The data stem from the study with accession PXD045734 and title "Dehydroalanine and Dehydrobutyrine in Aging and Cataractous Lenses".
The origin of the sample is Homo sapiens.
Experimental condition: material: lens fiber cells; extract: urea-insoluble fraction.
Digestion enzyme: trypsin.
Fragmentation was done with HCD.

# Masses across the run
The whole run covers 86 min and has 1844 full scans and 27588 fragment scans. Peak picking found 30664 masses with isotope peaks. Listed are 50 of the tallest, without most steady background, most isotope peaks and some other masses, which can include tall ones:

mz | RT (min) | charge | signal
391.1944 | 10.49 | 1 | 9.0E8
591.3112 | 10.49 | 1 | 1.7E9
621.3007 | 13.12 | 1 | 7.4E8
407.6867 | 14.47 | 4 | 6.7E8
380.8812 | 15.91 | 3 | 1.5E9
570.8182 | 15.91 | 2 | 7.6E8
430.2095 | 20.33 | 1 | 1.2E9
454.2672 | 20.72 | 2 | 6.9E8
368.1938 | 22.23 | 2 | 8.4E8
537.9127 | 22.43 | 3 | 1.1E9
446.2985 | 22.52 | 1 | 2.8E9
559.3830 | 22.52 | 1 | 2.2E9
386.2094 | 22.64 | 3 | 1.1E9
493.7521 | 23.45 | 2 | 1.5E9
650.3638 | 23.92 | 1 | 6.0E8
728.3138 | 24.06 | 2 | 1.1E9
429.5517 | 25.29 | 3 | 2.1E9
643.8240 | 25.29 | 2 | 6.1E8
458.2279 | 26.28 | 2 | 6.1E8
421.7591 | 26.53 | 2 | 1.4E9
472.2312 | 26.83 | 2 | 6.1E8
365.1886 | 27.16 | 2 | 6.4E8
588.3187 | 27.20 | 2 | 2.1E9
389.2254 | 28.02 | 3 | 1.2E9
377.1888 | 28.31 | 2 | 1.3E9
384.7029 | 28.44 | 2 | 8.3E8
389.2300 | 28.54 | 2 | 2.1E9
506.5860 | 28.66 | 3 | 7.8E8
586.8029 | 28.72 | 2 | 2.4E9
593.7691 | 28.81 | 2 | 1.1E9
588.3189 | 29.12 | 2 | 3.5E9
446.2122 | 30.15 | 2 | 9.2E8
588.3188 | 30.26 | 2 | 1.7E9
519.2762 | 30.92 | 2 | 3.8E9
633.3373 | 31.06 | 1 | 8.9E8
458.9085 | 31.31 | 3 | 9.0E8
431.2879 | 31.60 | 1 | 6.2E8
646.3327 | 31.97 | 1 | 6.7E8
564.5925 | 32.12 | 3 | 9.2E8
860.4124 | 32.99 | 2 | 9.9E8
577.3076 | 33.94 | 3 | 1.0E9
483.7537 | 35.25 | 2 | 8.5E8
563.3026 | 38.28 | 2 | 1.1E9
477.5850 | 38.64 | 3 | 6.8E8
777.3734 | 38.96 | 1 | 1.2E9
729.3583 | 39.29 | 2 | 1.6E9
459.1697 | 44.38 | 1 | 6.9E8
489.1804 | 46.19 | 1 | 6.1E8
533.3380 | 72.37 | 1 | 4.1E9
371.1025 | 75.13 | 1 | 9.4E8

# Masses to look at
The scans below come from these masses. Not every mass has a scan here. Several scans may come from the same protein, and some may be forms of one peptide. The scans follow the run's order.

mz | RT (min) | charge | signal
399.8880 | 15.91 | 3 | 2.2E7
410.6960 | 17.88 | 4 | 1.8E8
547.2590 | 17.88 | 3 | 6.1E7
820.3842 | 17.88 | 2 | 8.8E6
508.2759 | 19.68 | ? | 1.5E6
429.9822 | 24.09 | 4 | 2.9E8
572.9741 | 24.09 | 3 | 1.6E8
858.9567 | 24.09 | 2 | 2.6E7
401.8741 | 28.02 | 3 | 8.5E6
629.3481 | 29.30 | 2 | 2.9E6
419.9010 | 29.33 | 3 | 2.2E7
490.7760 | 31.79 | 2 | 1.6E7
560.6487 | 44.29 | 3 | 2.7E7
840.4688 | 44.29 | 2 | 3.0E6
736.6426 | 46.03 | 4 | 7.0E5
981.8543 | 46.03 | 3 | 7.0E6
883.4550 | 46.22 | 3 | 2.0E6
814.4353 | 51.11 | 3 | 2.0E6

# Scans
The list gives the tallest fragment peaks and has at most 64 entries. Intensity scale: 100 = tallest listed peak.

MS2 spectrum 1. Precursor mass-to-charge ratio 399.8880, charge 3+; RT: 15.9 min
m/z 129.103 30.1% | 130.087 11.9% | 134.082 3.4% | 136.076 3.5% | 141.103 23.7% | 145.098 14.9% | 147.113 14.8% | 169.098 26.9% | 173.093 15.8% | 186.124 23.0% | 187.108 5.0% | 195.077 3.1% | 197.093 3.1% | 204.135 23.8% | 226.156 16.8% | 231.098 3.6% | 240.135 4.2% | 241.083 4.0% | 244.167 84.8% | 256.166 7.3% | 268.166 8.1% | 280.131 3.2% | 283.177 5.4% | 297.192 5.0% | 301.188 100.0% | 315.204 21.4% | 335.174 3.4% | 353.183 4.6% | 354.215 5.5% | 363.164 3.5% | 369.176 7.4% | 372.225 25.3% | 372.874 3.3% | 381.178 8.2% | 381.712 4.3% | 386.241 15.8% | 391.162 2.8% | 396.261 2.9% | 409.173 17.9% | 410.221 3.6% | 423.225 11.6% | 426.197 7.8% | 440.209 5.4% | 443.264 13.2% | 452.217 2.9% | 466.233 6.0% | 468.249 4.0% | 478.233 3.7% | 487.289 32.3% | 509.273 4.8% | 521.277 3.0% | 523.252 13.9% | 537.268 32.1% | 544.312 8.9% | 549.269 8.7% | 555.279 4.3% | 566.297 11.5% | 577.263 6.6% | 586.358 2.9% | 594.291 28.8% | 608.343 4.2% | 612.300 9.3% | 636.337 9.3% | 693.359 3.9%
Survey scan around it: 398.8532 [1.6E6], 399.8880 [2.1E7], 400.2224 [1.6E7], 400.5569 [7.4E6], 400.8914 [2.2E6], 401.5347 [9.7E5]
What each peak is: [(129.103, "y1-H2O"), (130.087, "y1-NH3"), (147.113, "y1"), (226.156, "y2-H2O"), (240.135, "int. AAP"), (244.167, "y2"), (268.166, "int. PAV"), (297.192, "y3-H2O"), (315.204, "y3"), (386.241, "y4"), (396.261, "int. KPAV"), (426.197, "b3-H2O"), (487.289, "y5"), (523.252, "b4-H2O"), (586.358, "y6"), (594.291, "b5-H2O"), (612.300, "b5"), (693.359, "b6-H2O")]
Proposed sequence: [+57.0215]-EEKPAVTAAPK
P(correct): 0.50
Next best: EEK[+57.0215]PAVTAAPK (0.15)
Localization is not certain.

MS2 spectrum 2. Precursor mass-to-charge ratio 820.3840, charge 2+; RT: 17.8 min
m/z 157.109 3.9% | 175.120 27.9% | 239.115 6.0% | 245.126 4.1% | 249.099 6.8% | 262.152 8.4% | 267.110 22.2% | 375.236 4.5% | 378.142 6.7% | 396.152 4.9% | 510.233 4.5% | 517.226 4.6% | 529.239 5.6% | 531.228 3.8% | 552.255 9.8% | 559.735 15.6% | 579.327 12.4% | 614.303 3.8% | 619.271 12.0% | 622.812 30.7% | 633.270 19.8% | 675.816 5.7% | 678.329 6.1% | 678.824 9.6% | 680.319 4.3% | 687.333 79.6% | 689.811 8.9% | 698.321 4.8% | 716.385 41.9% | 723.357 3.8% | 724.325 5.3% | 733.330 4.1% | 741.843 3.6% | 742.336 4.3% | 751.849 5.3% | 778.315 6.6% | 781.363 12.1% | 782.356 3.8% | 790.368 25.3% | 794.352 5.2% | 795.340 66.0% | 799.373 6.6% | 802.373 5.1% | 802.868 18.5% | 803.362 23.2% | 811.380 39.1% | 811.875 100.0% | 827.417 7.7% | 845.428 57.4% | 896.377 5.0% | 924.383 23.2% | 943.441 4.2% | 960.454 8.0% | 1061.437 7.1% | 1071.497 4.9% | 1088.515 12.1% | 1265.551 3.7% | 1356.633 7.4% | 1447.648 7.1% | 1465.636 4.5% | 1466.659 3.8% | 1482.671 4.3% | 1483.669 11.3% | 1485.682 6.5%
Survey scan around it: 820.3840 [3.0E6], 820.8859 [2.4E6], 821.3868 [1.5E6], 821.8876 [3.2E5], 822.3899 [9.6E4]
What each peak is: [(157.109, "y1-H2O"), (175.120, "y1"), (239.115, "a2"), (245.126, "y2-NH3"), (249.099, "b2-H2O"), (262.152, "y2"), (267.110, "b2"), (375.236, "y3"), (378.142, "b3-H2O"), (396.152, "b3"), (529.239, "int. ERQD"), (531.228, "b8²⁺"), (552.255, "b4"), (559.735, "b9²⁺"), (579.327, "y5"), (614.303, "y10-NH3²⁺"), (622.812, "y10²⁺"), (633.270, "b10²⁺"), (678.329, "y11-H2O²⁺"), (678.824, "y11-NH3²⁺"), (680.319, "b5"), (687.333, "y11²⁺"), (689.811, "b11²⁺"), (716.385, "y6"), (724.325, "b12-H2O²⁺"), (733.330, "b12²⁺"), (751.849, "y12²⁺"), (778.315, "b6-NH3"), (795.340, "b6"), (811.380, "parent-H2O²⁺"), (811.875, "parent-NH3²⁺"), (827.417, "y7-H2O"), (845.428, "y7"), (924.383, "b7"), (960.454, "y8"), (1061.437, "b8"), (1071.497, "y9-NH3"), (1088.515, "y9"), (1356.633, "y11-NH3"), (1447.648, "b12-H2O"), (1465.636, "b12"), (1485.682, "y12-NH3")]
Proposed sequence: HEERQDEHGFISR
P(correct): 0.99
Next best: none

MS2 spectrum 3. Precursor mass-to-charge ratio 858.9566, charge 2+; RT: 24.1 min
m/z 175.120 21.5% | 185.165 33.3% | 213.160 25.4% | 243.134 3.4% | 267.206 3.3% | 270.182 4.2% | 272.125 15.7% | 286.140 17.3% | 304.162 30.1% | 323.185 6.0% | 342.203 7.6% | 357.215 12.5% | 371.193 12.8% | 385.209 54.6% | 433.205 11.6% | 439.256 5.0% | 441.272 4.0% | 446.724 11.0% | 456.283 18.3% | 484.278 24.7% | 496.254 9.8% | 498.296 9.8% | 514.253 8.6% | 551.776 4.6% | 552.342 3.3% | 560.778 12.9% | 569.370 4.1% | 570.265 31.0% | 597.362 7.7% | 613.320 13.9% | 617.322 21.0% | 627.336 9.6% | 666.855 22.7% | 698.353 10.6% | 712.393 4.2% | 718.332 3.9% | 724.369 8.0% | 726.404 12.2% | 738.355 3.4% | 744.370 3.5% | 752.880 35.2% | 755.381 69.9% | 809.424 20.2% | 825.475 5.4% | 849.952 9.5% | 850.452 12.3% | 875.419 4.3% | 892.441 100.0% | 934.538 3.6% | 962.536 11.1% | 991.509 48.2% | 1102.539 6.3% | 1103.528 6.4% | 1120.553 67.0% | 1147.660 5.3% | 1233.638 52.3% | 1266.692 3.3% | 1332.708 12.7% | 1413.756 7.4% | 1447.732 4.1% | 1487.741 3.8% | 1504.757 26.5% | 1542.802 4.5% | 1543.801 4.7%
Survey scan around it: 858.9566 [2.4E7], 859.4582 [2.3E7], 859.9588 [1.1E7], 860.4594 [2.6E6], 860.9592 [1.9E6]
What each peak is: [(175.120, "y1"), (185.165, "a2"), (213.160, "b2"), (243.134, "int. IE"), (270.182, "b3"), (272.125, "int. GDV"), (286.140, "int. LGD"), (304.162, "y2"), (323.185, "int. HGK"), (342.203, "int. VIE"), (357.215, "a4"), (385.209, "b4"), (433.205, "y3"), (441.272, "int. VIEV"), (446.724, "y7²⁺"), (456.283, "a5"), (484.278, "b5"), (496.254, "y8²⁺"), (551.776, "y9-H2O²⁺"), (560.778, "y9²⁺"), (569.370, "a6"), (570.265, "y4"), (597.362, "b6"), (617.322, "y10²⁺"), (666.855, "y11²⁺"), (698.353, "y5"), (724.369, "y12²⁺"), (726.404, "b7"), (738.355, "y6-NH3"), (744.370, "y13-NH3²⁺"), (752.880, "y13²⁺"), (755.381, "y6"), (809.424, "y14²⁺"), (825.475, "b8"), (849.952, "parent-H2O²⁺"), (850.452, "parent-NH3²⁺"), (875.419, "y7-NH3"), (892.441, "y7"), (934.538, "a9"), (962.536, "b9"), (991.509, "y8"), (1102.539, "y9-H2O"), (1103.528, "y9-NH3"), (1120.553, "y9"), (1147.660, "b11"), (1233.638, "y10"), (1266.692, "b12-H2O"), (1332.708, "y11"), (1413.756, "b13"), (1447.732, "y12"), (1487.741, "y13-NH3"), (1504.757, "y13"), (1542.802, "b14"), (1543.801, "b14 isotope")]
Proposed sequence: VLGDVIEVHGKHEER
P(correct): 0.99
Next best: none

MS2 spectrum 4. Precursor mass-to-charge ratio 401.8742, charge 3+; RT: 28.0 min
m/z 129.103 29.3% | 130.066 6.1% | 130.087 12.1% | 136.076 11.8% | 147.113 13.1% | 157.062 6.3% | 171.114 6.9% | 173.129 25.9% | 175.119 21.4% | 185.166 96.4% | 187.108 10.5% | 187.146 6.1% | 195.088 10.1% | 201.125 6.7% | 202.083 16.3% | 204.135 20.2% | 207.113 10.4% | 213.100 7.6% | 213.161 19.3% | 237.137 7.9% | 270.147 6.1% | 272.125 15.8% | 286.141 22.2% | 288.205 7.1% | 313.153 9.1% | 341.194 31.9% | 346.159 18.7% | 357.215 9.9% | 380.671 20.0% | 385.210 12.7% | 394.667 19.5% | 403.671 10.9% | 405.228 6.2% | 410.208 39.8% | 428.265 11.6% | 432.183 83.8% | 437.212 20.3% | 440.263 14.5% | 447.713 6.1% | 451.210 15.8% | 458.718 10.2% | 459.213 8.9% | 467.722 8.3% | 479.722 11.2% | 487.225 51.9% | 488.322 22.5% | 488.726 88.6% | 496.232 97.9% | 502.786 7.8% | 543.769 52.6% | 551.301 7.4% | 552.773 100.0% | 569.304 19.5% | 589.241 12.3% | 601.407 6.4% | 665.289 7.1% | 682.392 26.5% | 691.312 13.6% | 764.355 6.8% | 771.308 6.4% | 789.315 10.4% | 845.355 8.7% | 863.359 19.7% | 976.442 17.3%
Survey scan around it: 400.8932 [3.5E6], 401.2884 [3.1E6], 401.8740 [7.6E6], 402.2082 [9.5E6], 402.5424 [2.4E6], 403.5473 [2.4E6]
What each peak is: nothing assigned
Proposed sequence: no reliable match

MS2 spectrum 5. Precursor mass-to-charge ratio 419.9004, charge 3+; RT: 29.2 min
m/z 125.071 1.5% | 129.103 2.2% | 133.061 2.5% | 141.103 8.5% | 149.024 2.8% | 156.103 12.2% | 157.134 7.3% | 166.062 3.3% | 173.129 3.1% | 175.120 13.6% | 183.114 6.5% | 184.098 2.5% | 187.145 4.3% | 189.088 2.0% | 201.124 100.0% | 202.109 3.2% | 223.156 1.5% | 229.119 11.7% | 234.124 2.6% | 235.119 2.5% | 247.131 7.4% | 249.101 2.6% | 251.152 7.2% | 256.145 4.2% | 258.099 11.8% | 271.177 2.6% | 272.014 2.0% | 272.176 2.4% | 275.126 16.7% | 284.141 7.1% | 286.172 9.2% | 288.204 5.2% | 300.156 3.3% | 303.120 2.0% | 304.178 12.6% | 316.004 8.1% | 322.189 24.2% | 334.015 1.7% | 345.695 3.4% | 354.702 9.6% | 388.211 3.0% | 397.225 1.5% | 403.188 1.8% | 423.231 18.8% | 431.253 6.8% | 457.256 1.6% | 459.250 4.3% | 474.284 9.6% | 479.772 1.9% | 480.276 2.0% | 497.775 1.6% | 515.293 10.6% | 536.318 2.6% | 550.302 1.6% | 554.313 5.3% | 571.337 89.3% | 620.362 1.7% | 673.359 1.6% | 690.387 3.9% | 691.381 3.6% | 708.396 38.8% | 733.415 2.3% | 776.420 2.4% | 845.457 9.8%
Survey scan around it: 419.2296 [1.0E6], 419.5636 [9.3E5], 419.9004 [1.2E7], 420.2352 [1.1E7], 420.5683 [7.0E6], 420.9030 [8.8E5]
What each peak is: [(175.120, "y1"), (201.124, "a2"), (223.156, "int. IH-CO"), (229.119, "b2"), (235.119, "int. HP"), (247.131, "int. HH-CO"), (251.152, "int. IH"), (256.145, "int. PW-CO"), (271.177, "y2-NH3"), (275.126, "int. HH"), (284.141, "int. PW"), (286.172, "y4²⁺"), (288.204, "y2"), (300.156, "b3"), (322.189, "int. AIH"), (354.702, "y5²⁺"), (388.211, "int. IHH"), (397.225, "int. PWI"), (423.231, "y6²⁺"), (457.256, "y3-NH3"), (459.250, "int. AIHH"), (474.284, "y3"), (479.772, "y7²⁺"), (480.276, "y7²⁺ isotope"), (515.293, "y8²⁺"), (550.302, "b5"), (554.313, "y4-NH3"), (571.337, "y4"), (708.396, "y5"), (845.457, "y6")]
Proposed sequence: DIAIHHPWIR
P(correct): 0.99
Next best: none

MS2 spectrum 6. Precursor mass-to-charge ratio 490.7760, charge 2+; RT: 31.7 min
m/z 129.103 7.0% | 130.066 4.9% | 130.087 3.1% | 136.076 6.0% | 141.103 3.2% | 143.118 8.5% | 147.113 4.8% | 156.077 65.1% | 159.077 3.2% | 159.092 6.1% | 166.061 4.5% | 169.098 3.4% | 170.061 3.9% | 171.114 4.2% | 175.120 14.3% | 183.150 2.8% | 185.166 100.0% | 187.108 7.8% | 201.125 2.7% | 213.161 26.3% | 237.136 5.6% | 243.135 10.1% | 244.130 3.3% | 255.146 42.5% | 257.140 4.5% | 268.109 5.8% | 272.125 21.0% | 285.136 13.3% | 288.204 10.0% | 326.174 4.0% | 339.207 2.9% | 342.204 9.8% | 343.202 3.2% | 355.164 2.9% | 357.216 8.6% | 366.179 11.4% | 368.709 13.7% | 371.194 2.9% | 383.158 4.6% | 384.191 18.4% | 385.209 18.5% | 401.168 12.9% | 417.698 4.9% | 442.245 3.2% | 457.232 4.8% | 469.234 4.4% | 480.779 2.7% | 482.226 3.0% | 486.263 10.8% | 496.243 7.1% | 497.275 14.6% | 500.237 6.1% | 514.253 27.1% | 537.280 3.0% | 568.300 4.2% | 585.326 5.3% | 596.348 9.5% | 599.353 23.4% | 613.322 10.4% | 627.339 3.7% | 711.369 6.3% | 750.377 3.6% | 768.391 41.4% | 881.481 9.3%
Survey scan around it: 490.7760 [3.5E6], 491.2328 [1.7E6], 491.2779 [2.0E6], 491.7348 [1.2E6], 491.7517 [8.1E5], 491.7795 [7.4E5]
Compared with scan 3, this peptide measures about 736.36 Da lighter. The peaks in common include scan 3's b2 and b4. Moved by the same mass: scan 3's y7 to 156.077 (y1 here), y8 to 255.146 (y2 here), y9 to 384.191 (y3 here), y10 to 497.275 (y4 here), y11 to 596.348 (y5 here).
What each peak is: [(143.118, "int. LG-CO"), (156.077, "y1"), (171.114, "int. LG"), (185.166, "a2"), (213.161, "b2"), (237.136, "y2-H2O"), (243.135, "int. IE"), (255.146, "y2"), (272.125, "int. GDV"), (342.204, "int. VIE"), (357.216, "a4"), (366.179, "y3-H2O"), (384.191, "y3"), (385.209, "b4"), (457.232, "int. DVIE"), (497.275, "y4"), (596.348, "y5"), (711.369, "y6"), (750.377, "y7-H2O"), (768.391, "y7"), (881.481, "y8")]
Proposed sequence: VLGDVIEVH
P(correct): 0.99
Next best: none

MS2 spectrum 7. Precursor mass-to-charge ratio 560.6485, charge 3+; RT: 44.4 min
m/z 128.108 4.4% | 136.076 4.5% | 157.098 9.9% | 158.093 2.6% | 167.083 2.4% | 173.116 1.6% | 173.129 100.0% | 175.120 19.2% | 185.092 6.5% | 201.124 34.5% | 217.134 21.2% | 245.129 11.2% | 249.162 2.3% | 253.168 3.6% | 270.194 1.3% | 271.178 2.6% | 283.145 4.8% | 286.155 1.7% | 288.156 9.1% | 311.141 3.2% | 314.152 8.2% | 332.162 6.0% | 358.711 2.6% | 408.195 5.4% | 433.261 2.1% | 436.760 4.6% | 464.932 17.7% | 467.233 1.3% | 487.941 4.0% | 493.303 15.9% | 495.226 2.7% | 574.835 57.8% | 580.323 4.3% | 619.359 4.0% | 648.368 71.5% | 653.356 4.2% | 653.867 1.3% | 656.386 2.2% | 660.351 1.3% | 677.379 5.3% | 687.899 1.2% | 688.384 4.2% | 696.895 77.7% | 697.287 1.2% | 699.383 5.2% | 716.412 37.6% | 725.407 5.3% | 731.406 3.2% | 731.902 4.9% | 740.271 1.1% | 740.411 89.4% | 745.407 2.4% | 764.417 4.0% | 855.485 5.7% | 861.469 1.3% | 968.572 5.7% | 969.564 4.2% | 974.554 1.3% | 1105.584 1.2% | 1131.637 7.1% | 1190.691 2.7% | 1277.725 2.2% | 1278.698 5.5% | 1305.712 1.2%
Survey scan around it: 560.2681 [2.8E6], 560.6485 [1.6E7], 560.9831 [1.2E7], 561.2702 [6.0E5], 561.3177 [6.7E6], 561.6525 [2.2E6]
What each peak is: [(136.076, "Y immonium"), (157.098, "int. SP-CO"), (158.093, "y1-NH3"), (167.083, "int. SP-H2O"), (173.129, "a2"), (175.120, "y1"), (185.092, "int. SP"), (201.124, "b2"), (217.134, "int. PF-CO"), (245.129, "int. PF"), (270.194, "y2-H2O"), (271.178, "y2-NH3"), (283.145, "int. FY-CO"), (288.156, "b3"), (311.141, "int. FY"), (314.152, "int. SPF-H2O"), (332.162, "int. SPF"), (358.711, "y6²⁺"), (408.195, "int. PFY"), (433.261, "int. YLR"), (436.760, "y7²⁺"), (464.932, "y11³⁺"), (493.303, "y8²⁺"), (495.226, "int. SPFY"), (574.835, "y9²⁺"), (580.323, "int. FYLR"), (619.359, "y5"), (648.368, "y10²⁺"), (677.379, "int. PFYLR"), (688.384, "y11-NH3²⁺"), (696.895, "y11²⁺"), (699.383, "y6-NH3"), (716.412, "y6"), (731.406, "y12-H2O²⁺"), (731.902, "y12-NH3²⁺"), (740.411, "y12²⁺"), (855.485, "y7-NH3"), (968.572, "y8-NH3"), (1131.637, "y9-NH3"), (1277.725, "y10-H2O"), (1278.698, "y10-NH3")]
Proposed sequence: SLSPFYLRPPSFLR
P(correct): 0.99
Next best: none

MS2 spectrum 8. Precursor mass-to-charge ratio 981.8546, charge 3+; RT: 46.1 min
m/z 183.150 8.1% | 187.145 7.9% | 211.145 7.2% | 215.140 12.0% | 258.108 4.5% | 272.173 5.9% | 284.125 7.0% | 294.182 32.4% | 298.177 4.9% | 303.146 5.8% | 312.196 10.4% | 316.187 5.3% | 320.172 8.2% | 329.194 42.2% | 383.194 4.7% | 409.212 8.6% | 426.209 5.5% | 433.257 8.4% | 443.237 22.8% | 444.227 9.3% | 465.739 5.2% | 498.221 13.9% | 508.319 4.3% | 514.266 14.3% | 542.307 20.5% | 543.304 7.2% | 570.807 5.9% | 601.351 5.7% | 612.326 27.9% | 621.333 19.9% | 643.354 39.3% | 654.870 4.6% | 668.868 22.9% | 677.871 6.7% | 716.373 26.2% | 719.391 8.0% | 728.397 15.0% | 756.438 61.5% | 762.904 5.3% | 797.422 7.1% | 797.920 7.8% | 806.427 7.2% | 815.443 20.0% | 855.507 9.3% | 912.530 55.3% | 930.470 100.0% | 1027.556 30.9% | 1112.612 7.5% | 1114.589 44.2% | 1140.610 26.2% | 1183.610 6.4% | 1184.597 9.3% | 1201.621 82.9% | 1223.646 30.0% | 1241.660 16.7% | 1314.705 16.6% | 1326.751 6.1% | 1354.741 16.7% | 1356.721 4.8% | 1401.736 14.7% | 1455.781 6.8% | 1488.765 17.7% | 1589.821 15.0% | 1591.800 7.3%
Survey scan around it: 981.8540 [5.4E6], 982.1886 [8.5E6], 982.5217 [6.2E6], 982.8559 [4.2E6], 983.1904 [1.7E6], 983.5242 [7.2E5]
What each peak is: [(183.150, "int. IP-CO"), (187.145, "int. LT-CO"), (211.145, "int. IP"), (215.140, "int. LT"), (272.173, "y2"), (284.125, "int. PAD"), (298.177, "int. TIT-H2O"), (303.146, "b2-NH3"), (316.187, "int. TIT"), (320.172, "b2"), (329.194, "y3"), (383.194, "int. PADV"), (426.209, "y4-NH3"), (433.257, "b3"), (443.237, "y4"), (465.739, "b8²⁺"), (498.221, "int. PADVD"), (514.266, "b9²⁺"), (542.307, "y5"), (570.807, "b10²⁺"), (601.351, "b5"), (612.326, "b11-H2O²⁺"), (621.333, "b11²⁺"), (643.354, "y6"), (668.868, "b12-H2O²⁺"), (677.871, "b12²⁺"), (716.373, "b6"), (719.391, "b13-H2O²⁺"), (728.397, "b13²⁺"), (756.438, "y7"), (762.904, "b14-H2O²⁺"), (806.427, "b15-H2O²⁺"), (815.443, "b7"), (855.507, "y8"), (912.530, "y9"), (930.470, "b8"), (1027.556, "y10"), (1112.612, "a10"), (1114.589, "y11"), (1140.610, "b10"), (1183.610, "y12-H2O"), (1184.597, "y12-NH3"), (1201.621, "y12"), (1223.646, "b11-H2O"), (1241.660, "b11"), (1314.705, "y13"), (1326.751, "a12"), (1354.741, "b12"), (1401.736, "y14"), (1455.781, "b13"), (1488.765, "y15"), (1589.821, "y16")]
Proposed sequence: YRIPADVDPLTITSSLSSDGVLTVNGPR
P(correct): 0.99
Next best: none

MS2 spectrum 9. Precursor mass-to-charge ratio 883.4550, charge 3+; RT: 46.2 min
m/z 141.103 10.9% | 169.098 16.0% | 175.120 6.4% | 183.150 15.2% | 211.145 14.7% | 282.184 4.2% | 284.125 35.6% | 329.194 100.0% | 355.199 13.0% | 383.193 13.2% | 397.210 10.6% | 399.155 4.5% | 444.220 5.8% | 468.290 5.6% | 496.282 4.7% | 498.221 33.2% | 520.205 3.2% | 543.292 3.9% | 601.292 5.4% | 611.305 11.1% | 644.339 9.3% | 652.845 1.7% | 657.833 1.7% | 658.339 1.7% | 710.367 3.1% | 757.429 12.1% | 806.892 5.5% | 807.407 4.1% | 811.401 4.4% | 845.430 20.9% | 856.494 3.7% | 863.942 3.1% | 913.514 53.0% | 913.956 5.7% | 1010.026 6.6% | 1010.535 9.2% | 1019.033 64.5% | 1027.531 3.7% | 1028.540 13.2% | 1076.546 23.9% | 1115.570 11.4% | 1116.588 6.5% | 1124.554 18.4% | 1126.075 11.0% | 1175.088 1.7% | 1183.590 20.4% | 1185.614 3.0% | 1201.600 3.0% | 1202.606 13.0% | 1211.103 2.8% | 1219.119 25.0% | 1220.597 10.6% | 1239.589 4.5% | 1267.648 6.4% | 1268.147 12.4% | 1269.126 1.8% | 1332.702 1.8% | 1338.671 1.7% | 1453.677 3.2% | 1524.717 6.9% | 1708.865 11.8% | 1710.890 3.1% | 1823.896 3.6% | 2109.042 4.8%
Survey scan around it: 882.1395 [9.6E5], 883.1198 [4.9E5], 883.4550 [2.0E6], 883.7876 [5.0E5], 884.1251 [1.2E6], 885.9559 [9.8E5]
What each peak is: [(175.120, "y1"), (183.150, "a2"), (211.145, "b2"), (282.184, "b3"), (284.125, "int. PAD"), (329.194, "y3"), (383.193, "int. PADV"), (397.210, "b4"), (496.282, "b5"), (498.221, "int. PADVD"), (611.305, "b6"), (807.407, "y16²⁺"), (863.942, "y17²⁺"), (1010.535, "y20-H2O²⁺"), (1175.088, "y23-H2O²⁺"), (1211.103, "y24-NH3²⁺"), (1268.147, "y25²⁺"), (1338.671, "y13"), (1708.865, "y17-H2O")]
Proposed sequence: IPADVDPLTITSSLSSDGVLTVNGPR with an aluminium ion in place of three protons (+23.958 Da) (unlocalised)
P(correct): 0.40
Next best: none

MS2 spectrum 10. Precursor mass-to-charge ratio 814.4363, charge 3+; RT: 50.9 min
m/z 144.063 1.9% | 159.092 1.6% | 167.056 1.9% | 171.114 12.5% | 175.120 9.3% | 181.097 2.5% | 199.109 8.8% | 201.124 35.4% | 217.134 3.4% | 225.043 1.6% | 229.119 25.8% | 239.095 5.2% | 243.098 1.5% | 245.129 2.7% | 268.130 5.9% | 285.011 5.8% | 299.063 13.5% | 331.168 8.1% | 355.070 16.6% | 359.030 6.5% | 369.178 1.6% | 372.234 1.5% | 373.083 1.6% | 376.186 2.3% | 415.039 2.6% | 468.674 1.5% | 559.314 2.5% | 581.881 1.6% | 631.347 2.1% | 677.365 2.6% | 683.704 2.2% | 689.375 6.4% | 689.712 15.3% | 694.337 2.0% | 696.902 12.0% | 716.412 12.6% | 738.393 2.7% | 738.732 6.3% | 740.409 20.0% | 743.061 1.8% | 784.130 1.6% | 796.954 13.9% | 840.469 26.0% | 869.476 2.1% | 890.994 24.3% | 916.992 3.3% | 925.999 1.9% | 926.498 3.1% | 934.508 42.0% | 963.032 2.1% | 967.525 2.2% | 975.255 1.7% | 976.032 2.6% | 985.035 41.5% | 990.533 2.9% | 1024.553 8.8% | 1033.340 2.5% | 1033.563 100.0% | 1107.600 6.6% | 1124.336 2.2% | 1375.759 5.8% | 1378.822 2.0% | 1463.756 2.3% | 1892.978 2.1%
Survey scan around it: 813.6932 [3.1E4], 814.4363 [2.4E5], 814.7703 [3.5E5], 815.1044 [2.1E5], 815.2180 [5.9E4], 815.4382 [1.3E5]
Compared with scan 7, the neutral mass is about 761.36 Da heavier. The peaks in common include that scan's y1, y6, y11²⁺ and y12²⁺.
What each peak is: [(171.114, "int. PT-CO"), (175.120, "y1"), (181.097, "int. PT-H2O"), (199.109, "int. PT"), (201.124, "a2"), (217.134, "int. FP-CO"), (229.119, "b2"), (245.129, "int. FP"), (376.186, "b3"), (689.375, "y18³⁺"), (689.712, "y18³⁺ isotope"), (696.902, "y11²⁺"), (716.412, "y6"), (740.409, "y12²⁺"), (796.954, "y13²⁺"), (840.469, "y14²⁺"), (890.994, "y15²⁺"), (925.999, "y16-NH3²⁺"), (926.498, "y16-NH3²⁺ isotope"), (934.508, "y16²⁺"), (976.032, "y17-H2O²⁺"), (985.035, "y17²⁺"), (1024.553, "y18-H2O²⁺"), (1033.563, "y18²⁺"), (1375.759, "y11-NH3")]
Proposed sequence: DLFPTSTSLSPFYLRPPSFLR
P(correct): 0.99
Next best: none

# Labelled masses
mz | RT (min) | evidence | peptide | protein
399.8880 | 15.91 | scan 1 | [+57.0215]-EEKPAVTAAPK (uncertain) | CRYAB, if the peptide is right
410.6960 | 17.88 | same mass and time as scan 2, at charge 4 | HEERQDEHGFISR | CRYAB
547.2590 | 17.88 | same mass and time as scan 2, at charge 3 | HEERQDEHGFISR | CRYAB
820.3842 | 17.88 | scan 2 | HEERQDEHGFISR | CRYAB
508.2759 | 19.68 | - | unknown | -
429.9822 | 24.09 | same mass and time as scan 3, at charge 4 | VLGDVIEVHGKHEER | CRYAB
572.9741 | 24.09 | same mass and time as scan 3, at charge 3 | VLGDVIEVHGKHEER | CRYAB
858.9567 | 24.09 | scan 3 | VLGDVIEVHGKHEER | CRYAB
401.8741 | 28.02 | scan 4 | unknown | -
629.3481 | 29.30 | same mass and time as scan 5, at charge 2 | DIAIHHPWIR | CRYAB
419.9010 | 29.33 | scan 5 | DIAIHHPWIR | CRYAB
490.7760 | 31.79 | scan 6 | VLGDVIEVH | CRYAB
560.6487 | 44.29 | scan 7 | SLSPFYLRPPSFLR | CRYAB
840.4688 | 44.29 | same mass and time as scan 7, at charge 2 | SLSPFYLRPPSFLR | CRYAB
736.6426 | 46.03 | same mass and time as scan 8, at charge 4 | YRIPADVDPLTITSSLSSDGVLTVNGPR | CRYAB
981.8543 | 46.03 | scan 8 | YRIPADVDPLTITSSLSSDGVLTVNGPR | CRYAB
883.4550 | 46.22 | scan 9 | IPADVDPLTITSSLSSDGVLTVNGPR with an aluminium ion in place of three protons (+23.958 Da) (unlocalised) (only a guess) | CRYAB, if the peptide is right
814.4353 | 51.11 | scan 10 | DLFPTSTSLSPFYLRPPSFLR | CRYAB

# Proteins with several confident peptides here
- Scans 2, 3, 5, 6, 7, 8 and 10: 7 peptides of Alpha-crystallin B chain (CRYAB, P02511). These scans cover residues 2-11, 36-56, 93-116 and 122-149 of its 175 residues. Scans 1 and 9 may belong here too.